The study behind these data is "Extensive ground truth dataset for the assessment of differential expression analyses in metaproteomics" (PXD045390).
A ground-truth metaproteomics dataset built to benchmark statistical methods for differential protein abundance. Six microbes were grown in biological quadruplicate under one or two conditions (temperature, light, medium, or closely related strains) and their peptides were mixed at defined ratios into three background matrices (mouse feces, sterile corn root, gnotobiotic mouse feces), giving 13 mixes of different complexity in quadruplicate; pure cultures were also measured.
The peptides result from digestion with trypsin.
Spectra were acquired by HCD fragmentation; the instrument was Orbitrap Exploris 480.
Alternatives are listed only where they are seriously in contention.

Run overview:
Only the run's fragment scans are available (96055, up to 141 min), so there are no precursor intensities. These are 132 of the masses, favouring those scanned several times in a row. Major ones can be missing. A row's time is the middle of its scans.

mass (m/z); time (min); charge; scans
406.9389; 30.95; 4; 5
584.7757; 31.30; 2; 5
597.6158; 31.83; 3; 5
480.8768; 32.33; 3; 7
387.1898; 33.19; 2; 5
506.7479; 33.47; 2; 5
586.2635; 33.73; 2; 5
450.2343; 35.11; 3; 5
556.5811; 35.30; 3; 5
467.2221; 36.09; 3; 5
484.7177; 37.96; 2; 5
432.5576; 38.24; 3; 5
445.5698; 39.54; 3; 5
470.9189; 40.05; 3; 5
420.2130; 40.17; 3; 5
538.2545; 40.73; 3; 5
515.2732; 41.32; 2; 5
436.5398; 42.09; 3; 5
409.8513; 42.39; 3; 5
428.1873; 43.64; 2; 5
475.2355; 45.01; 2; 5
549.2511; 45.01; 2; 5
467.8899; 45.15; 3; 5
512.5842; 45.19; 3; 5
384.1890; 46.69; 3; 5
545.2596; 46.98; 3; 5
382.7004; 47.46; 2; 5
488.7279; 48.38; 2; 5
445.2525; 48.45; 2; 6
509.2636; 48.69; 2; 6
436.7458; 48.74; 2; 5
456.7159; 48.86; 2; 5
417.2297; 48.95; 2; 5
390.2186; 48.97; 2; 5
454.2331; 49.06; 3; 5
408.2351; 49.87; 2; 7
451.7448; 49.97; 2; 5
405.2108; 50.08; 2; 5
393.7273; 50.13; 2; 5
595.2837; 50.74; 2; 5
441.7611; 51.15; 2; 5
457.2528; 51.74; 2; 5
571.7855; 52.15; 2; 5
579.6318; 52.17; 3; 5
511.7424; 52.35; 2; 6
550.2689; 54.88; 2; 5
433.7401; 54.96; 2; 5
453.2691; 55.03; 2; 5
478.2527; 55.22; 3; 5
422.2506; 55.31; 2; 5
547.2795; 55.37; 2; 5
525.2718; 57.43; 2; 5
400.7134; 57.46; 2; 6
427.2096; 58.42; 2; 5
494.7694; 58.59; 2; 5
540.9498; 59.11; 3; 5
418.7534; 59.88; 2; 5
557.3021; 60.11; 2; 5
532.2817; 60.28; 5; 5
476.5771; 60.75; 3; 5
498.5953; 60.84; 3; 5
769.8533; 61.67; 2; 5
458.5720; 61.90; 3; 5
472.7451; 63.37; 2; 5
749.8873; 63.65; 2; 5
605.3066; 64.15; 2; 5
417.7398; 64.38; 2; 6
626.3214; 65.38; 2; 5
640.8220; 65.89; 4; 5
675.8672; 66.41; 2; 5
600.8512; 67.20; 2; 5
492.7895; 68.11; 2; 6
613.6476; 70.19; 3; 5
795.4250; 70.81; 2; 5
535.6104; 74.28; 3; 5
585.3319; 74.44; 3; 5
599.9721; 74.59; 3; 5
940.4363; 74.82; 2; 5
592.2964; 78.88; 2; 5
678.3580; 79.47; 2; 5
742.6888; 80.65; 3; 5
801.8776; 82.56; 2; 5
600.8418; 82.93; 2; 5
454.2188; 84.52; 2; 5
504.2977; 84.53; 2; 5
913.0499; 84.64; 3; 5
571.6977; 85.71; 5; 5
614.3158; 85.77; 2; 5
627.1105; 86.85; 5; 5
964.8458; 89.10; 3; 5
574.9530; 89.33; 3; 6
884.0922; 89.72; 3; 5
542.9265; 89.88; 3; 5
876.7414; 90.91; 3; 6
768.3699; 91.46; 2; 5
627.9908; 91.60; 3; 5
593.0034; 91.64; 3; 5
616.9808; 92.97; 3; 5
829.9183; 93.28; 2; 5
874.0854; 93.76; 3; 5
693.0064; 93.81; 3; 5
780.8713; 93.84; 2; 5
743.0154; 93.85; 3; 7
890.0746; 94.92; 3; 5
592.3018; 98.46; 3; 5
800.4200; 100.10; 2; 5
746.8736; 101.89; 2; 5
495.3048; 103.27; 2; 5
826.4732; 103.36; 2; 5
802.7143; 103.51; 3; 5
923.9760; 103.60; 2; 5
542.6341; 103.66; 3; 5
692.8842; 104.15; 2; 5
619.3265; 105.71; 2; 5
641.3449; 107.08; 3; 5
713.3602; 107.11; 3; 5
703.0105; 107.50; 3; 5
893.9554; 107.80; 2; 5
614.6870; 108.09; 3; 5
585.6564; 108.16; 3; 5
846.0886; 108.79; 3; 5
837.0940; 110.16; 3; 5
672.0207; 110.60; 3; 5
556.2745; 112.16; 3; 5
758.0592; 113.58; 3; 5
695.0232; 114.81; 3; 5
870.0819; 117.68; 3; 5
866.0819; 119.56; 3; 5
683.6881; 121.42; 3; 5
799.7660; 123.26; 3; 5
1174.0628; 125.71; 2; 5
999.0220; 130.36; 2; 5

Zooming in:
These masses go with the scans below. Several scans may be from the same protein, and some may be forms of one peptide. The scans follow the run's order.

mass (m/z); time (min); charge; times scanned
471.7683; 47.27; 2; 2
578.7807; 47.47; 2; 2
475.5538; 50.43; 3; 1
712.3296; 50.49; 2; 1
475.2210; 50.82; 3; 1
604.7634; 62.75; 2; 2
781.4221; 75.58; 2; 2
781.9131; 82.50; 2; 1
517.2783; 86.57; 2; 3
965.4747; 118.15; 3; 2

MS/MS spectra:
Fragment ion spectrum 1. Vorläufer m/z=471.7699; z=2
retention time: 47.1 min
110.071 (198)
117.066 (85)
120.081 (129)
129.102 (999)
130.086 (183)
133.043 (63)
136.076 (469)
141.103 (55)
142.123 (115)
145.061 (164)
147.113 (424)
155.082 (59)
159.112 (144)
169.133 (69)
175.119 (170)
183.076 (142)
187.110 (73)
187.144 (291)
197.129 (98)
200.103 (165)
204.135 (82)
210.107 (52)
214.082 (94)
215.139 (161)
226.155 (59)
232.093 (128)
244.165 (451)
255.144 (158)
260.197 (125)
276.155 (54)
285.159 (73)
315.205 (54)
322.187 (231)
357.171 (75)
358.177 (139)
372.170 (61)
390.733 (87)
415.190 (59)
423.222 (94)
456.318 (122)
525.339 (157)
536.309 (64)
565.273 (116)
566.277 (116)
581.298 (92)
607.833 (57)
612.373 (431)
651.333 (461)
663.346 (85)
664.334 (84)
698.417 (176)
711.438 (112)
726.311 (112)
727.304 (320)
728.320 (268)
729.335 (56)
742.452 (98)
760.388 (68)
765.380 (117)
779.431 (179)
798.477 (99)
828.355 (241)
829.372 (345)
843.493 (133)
Ion assignments: a2 at 117.066; y1-H2O at 129.102; y1-NH3 at 130.086; b2 at 145.061; y1 at 147.113; b3-H2O at 214.082; y2-H2O at 226.155; b3 at 232.093; y2 at 244.165; y3 at 315.205; y8-H2O++ at 390.733; y5 at 525.339; y6 at 612.373; y7 at 711.438; y8 at 798.477
Possible sequences:
1. SGSVSPLAPK (90%)
Probable co-eluting peptide: YKDIFEK, 2+, precursor 471.75. Ions: y2 at 276.155; y3 at 423.222; y4 at 536.309; y5 at 651.333; y6 at 779.431

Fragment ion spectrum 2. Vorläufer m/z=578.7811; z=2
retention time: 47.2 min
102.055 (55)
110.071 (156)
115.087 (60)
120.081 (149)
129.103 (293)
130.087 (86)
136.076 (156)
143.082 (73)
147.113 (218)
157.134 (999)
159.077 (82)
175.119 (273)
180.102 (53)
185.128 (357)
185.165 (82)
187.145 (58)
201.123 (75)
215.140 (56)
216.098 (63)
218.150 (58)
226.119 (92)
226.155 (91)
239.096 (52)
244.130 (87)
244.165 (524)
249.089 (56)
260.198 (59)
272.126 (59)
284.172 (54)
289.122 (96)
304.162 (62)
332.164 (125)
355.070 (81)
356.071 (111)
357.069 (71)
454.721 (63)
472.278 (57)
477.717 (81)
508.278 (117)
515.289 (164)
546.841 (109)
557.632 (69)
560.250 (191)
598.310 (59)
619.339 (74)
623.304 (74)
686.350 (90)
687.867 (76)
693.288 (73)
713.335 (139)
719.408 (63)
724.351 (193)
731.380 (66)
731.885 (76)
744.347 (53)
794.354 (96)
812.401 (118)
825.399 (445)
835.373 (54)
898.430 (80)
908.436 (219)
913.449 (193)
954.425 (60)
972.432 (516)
Ion assignments: y1-H2O at 129.103; y1-NH3 at 130.087; imm(Y) at 136.076; y1 at 147.113; a2 at 157.134; b2 at 185.128; y2-H2O at 226.155; y2 at 244.165; M(ox)T internal at 249.089; b3 at 332.164; y8-H2O++ at 477.717; y4 at 508.278; y5 at 623.304; y6 at 724.351; y7 at 825.399; y8-CH4SO at 908.436; y8-H2O at 954.425; y8 at 972.432
Possible sequences:
1. AIM(ox)TTDTYPK (99%)

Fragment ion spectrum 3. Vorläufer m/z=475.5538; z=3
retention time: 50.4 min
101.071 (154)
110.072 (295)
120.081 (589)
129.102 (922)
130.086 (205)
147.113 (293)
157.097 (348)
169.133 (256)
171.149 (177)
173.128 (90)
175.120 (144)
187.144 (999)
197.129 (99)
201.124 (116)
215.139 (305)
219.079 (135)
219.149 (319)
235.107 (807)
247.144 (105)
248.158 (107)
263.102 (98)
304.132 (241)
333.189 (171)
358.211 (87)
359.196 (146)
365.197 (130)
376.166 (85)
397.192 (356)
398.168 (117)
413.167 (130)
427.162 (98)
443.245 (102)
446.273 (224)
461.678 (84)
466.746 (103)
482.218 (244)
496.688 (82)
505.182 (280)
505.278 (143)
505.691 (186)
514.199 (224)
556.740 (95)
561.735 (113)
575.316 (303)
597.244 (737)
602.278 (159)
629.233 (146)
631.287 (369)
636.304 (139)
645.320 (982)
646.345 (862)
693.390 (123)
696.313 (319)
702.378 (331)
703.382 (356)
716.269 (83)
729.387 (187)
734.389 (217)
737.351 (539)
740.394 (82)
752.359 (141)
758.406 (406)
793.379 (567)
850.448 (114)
Ion assignments: imm(F) at 120.081; y1 at 175.120; b3 at 376.166; y6++ at 397.192; y3 at 482.218; y4 at 597.244; b6 at 631.287; y5 at 696.313; y6 at 793.379
Possible sequences:
1. SKC(cam)PSAPVDFC(cam)R as its M+1 isotope (99%)

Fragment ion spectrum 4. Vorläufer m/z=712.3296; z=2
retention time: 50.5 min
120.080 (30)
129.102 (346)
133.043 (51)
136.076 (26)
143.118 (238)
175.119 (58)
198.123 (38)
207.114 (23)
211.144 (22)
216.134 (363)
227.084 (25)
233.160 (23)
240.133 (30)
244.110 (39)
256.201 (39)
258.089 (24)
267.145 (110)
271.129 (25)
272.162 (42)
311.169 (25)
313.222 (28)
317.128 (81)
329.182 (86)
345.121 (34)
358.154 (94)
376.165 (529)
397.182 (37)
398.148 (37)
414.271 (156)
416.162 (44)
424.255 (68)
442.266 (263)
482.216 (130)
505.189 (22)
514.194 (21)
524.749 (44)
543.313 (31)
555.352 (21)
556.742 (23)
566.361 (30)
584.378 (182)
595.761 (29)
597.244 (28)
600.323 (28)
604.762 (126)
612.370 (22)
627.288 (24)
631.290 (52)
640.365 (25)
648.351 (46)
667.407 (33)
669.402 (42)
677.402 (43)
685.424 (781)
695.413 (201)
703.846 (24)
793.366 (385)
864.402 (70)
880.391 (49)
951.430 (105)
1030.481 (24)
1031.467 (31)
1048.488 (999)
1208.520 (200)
Ion assignments: imm(F) at 120.080; imm(C(cam)) at 133.043; y1 at 175.119; b2-H2O at 198.123; b2 at 216.134; C(cam)P internal at 258.089; C(cam)PS internal at 345.121; b3-H2O at 358.154; b3 at 376.165; y6++ at 397.182; C(cam)PSA internal at 416.162; y3 at 482.216; y9++ at 524.749; y10-H2O++ at 595.761; y4 at 597.244; y10++ at 604.762; b6 at 631.290; y6 at 793.366; y7 at 864.402; y8 at 951.430; y9-H2O at 1030.481; y9-NH3 at 1031.467; y9 at 1048.488; y10 at 1208.520
Possible sequences:
1. SKC(cam)PSAPVDFC(cam)R (99%)

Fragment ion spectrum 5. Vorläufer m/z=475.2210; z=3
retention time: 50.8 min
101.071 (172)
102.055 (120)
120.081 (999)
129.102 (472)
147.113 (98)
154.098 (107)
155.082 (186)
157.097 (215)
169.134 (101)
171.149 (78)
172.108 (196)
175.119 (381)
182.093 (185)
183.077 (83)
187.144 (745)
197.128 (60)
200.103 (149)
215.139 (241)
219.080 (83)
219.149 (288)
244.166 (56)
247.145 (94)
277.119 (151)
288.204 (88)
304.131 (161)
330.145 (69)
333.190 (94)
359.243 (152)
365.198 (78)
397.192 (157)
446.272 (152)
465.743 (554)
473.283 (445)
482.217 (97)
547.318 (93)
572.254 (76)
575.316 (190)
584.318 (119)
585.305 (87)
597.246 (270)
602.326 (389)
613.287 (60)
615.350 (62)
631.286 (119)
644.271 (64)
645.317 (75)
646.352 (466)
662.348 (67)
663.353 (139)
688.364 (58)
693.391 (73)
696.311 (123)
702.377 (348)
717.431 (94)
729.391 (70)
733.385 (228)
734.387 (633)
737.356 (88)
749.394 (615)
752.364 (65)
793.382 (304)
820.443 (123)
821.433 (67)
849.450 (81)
The same neutral mass as scan 4, in a different charge state and at about the same time. Recurring here: that scan's b6, y1, y3, y4 and y6++.
Ion assignments: imm(F) at 120.081; y1 at 175.119; y6++ at 397.192; y3 at 482.217; y4 at 597.246; b6-H2O at 613.287; b6 at 631.286; y5 at 696.311
Possible sequences:
1. SKC(cam)PSAPVDFC(cam)R (90%)
Probable co-eluting peptide: GVM(ox)AELTGR, 2+, precursor 475.24. Ions: b2 at 157.097; b3 at 304.131; y3 at 333.190; y4 at 446.272; y5 at 575.316; y6 at 646.352

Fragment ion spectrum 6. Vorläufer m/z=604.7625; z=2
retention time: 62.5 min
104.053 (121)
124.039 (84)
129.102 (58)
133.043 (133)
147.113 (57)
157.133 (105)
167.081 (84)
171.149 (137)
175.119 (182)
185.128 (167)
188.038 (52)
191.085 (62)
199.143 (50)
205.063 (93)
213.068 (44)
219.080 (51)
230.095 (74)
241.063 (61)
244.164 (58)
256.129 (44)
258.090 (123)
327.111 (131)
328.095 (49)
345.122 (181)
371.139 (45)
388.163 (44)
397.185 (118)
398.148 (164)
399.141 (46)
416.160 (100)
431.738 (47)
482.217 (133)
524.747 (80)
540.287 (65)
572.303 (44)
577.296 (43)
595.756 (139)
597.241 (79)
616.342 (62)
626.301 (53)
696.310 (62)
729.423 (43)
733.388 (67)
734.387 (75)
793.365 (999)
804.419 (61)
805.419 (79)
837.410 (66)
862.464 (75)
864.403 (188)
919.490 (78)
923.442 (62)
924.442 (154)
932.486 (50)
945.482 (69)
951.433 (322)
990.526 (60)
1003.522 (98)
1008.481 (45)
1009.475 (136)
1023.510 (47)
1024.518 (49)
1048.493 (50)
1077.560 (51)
Against scan 5, this peptide measures about 215.13 Da lighter. Recurring here: scan 5's y1, y3, y4, y5 and y6++. Shifted by that mass: that scan's b6 to 416.160 (b4 here).
Ion assignments: a1 at 133.043; y1 at 175.119; a2 at 230.095; PSA internal at 256.129; b2 at 258.090; b3-H2O at 327.111; b3 at 345.122; a4 at 388.163; y6++ at 397.185; b4-H2O at 398.148; b4 at 416.160; y3 at 482.217; y9++ at 524.747; precursor-H2O++ at 595.756; y4 at 597.241; y5 at 696.310; y6 at 793.365; y7 at 864.403; y8 at 951.433; y9 at 1048.493
Possible sequences:
1. C(cam)PSAPVDFC(cam)R (99%)
Probable co-eluting peptide: MSAGPAADVYVK, 2+, precursor 604.80. Ions: y1 at 147.113; b2 at 219.080; y8 at 862.464; y9 at 919.490; y10 at 990.526; y11 at 1077.560

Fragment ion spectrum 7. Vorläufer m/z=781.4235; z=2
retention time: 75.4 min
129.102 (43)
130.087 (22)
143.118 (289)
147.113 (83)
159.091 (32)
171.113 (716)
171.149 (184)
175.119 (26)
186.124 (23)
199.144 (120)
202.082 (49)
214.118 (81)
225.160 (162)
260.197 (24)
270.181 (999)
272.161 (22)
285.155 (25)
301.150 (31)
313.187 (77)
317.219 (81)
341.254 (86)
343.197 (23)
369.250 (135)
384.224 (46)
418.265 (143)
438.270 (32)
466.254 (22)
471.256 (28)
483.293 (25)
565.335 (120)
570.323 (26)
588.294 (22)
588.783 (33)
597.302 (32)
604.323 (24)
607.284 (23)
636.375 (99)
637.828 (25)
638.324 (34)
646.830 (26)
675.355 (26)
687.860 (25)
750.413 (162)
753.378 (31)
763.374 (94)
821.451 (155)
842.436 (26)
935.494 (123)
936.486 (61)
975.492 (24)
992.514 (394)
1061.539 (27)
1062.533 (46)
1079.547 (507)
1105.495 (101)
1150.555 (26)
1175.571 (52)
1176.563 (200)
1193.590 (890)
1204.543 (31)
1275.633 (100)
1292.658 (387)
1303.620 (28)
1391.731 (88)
Ion assignments: y1-H2O at 129.102; y1-NH3 at 130.087; a2 at 143.118; y1 at 147.113; b2 at 171.113; VV-CO internal at 171.149; VN-CO internal at 186.124; VV internal at 199.144; NS internal at 202.082; VN internal at 214.118; y2 at 260.197; b3 at 270.181; TGL internal at 272.161; VNS internal at 301.150; VVN internal at 313.187; y3 at 317.219; a4 at 341.254; b4 at 369.250; y4 at 418.265; b5 at 483.293; y5 at 565.335; b6 at 570.323; y12-H2O++ at 588.294; y12-NH3++ at 588.783; y12++ at 597.302; y6 at 636.375; y13-H2O++ at 637.828; y13-NH3++ at 638.324; y13++ at 646.830; y14-NH3++ at 687.860; y7 at 750.413; y8 at 821.451; y9 at 935.494; y10-NH3 at 975.492; y10 at 992.514; y11-H2O at 1061.539; y11 at 1079.547; y12-H2O at 1175.571; y12-NH3 at 1176.563; y12 at 1193.590; y13-NH3 at 1275.633; y13 at 1292.658; y14 at 1391.731
Possible sequences:
1. AVVVNSGNANAFTGLK (99%)

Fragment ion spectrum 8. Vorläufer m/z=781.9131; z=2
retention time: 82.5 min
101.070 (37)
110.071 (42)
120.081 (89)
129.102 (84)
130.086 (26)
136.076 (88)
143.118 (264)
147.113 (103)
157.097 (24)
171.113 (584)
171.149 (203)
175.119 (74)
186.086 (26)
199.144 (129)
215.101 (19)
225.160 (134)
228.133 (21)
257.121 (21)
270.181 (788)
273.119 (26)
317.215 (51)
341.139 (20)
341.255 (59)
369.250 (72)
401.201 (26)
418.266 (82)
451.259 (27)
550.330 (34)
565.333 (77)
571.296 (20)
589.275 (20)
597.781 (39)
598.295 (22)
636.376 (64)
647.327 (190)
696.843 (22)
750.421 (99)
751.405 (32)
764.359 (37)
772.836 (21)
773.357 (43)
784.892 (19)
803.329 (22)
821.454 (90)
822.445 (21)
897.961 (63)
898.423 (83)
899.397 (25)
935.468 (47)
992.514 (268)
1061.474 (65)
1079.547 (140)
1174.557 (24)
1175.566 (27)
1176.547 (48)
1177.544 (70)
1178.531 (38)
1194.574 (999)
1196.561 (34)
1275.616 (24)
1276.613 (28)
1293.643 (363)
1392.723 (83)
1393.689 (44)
Against scan 7, this peptide measures about 0.98 Da heavier. Shared peaks include that scan's y3, y4, y5, y6, y7, y8, y10 and y11. Shifted by that mass, divided by the ion's charge: that scan's y12 to 1194.574, y13 to 1293.643, y13++ to 647.327, y14 to 1392.723.
Ion assignments: imm(F) at 120.081; y1-H2O at 129.102; y1-NH3 at 130.086; a2 at 143.118; y1 at 147.113; b2 at 171.113; VV-CO internal at 171.149; NA internal at 186.086; VV internal at 199.144; VN(deam) internal at 215.101; b3 at 270.181; y3 at 317.215; a4 at 341.255; b4 at 369.250; VVN(deam)S internal at 401.201; y4 at 418.266; y5 at 565.333; y12-NH3++ at 589.275; y6 at 636.376; y13++ at 647.327; y7 at 750.421; y8 at 821.454; y10 at 992.514; y11 at 1079.547; y12-NH3 at 1177.544; y12 at 1194.574; y13-NH3 at 1276.613; y13 at 1293.643; y14 at 1392.723
Possible sequences:
1. AVVVN(deam)SGNANAFTGLK (99%)

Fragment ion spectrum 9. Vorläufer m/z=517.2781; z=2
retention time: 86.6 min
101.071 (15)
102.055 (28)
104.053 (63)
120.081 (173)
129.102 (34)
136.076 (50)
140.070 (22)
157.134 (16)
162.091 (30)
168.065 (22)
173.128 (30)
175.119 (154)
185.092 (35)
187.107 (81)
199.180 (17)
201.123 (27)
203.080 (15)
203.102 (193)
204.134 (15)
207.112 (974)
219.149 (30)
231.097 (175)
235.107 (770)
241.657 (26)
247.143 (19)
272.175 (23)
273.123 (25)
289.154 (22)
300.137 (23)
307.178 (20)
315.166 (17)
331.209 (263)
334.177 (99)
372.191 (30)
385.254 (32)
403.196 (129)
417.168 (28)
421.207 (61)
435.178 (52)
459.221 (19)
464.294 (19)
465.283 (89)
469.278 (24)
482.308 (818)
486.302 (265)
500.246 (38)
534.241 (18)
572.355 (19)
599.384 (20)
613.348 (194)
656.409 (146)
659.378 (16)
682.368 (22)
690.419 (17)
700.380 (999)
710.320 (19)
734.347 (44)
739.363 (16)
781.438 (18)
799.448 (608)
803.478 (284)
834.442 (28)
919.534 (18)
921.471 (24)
Ion assignments: imm(M) at 104.053; imm(F) at 120.081; y1 at 175.119; VS internal at 187.107; a2 at 207.112; FV-CO internal at 219.149; b2 at 235.107; y4++ at 241.657; FV internal at 247.143; y5++ at 307.178; b3 at 334.177; y3 at 385.254; b4-H2O at 403.196; b4 at 421.207; y4-H2O at 464.294; y4-NH3 at 465.283; y4 at 482.308; b5-H2O at 534.241; y5 at 613.348; y6-H2O at 682.368; y6 at 700.380; y7-H2O at 781.438; y7 at 799.448
Possible sequences:
1. SFVSMPPLR (99%)

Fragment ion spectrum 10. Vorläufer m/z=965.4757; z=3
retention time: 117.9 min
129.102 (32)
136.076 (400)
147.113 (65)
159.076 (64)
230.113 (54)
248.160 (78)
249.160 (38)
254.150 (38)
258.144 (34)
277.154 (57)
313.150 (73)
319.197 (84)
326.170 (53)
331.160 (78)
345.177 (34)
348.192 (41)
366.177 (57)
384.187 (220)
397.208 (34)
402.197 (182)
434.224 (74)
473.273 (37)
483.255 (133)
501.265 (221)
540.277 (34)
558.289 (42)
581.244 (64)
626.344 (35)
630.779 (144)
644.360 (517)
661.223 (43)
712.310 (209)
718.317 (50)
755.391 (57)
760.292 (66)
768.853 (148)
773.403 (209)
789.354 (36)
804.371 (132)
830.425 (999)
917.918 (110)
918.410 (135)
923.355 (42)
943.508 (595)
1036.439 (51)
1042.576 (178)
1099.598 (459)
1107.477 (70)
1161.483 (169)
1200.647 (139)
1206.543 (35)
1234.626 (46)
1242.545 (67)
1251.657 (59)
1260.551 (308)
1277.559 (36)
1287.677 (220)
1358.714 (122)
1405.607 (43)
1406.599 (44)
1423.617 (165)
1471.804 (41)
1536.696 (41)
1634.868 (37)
Ion assignments: y1-H2O at 129.102; imm(Y) at 136.076; y1 at 147.113; b2 at 159.076; b3 at 230.113; y2 at 248.160; YL-CO internal at 249.160; TGV internal at 258.144; YL internal at 277.154; b4-H2O at 313.150; y3 at 319.197; PLD internal at 326.170; b4 at 331.160; STGV internal at 345.177; YLA internal at 348.192; b5-H2O at 384.187; IGEP internal at 397.208; b5 at 402.197; y4 at 434.224; a6 at 473.273; b6-H2O at 483.255; b6 at 501.265; b7-H2O at 540.277; b7 at 558.289; y6-H2O at 626.344; y6 at 644.360; b8 at 718.317; y7-H2O at 755.391; y7 at 773.403; b9 at 789.354; y8 at 830.425; y9 at 943.508; y10 at 1042.576; y11 at 1099.598; b12 at 1161.483; y12 at 1200.647; b13-H2O at 1242.545; b13 at 1260.551; y13 at 1287.677; y14 at 1358.714; b14-H2O at 1405.607; b14-NH3 at 1406.599; b14 at 1423.617; y15 at 1471.804; b15 at 1536.696; y16 at 1634.868
Possible sequences:
1. SAATAVGC(cam)AENEVYLASTGVIGEPLDATK (99%)

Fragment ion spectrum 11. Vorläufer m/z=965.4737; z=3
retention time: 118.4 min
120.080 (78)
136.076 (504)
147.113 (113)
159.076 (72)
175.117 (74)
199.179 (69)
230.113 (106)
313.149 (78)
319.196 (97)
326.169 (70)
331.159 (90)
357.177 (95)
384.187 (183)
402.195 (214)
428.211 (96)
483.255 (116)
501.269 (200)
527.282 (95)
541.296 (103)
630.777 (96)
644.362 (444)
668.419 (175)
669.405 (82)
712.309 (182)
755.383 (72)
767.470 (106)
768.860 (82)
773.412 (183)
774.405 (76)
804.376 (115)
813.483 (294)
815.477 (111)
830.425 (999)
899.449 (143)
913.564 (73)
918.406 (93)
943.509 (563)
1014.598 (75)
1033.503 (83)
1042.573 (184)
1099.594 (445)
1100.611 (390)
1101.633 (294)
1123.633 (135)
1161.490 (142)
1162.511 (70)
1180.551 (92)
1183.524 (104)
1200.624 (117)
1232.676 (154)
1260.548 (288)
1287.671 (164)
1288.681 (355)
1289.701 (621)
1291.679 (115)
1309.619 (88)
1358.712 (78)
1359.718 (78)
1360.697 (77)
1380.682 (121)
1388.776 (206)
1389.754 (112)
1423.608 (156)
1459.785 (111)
The same precursor as scan 10 and at about the same time. The peaks in common include that scan's y7, y8, y9, y10, y11, y12, y13 and y14.
Ion assignments: imm(Y) at 136.076; y1 at 147.113; b2 at 159.076; b3 at 230.113; b4-H2O at 313.149; y3 at 319.196; PLD internal at 326.169; b4 at 331.159; b5-H2O at 384.187; b5 at 402.195; b6-H2O at 483.255; b6 at 501.269; y11-H2O++ at 541.296; y6 at 644.362; y7-H2O at 755.383; y7 at 773.412; y8 at 830.425; b10 at 918.406; y9 at 943.509; y10 at 1042.573; y11 at 1099.594; b12 at 1161.490; y12 at 1200.624; b13 at 1260.548; y13 at 1287.671; y14 at 1358.712; y14 13C at 1359.718; b14 at 1423.608
Possible sequences:
1. SAATAVGC(cam)AENEVYLASTGVIGEPLDATK (99%)

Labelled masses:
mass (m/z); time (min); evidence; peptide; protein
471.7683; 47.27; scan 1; SGSVSPLAPK; argJ
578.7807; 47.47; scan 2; AIM(ox)TTDTYPK; argJ
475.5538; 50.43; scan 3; SKC(cam)PSAPVDFC(cam)R as its M+1 isotope; argJ
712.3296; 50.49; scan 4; SKC(cam)PSAPVDFC(cam)R; argJ
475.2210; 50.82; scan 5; SKC(cam)PSAPVDFC(cam)R; argJ
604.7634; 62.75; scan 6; C(cam)PSAPVDFC(cam)R; argJ
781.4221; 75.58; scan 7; AVVVNSGNANAFTGLK; argJ
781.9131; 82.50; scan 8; AVVVN(deam)SGNANAFTGLK; argJ
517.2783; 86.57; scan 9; SFVSMPPLR; argJ
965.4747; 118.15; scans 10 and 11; SAATAVGC(cam)AENEVYLASTGVIGEPLDATK; argJ

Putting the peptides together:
- Scans 1, 2, 3, 4, 5, 6, 7, 8, 9, 10 and 11: 7 peptides of Arginine biosynthesis bifunctional protein ArgJ (argJ, Q1MB99, Rhizobium johnstonii). These scans cover residues 2-20, 57-68, 78-93, 104-132 and 155-164 of its 413 residues.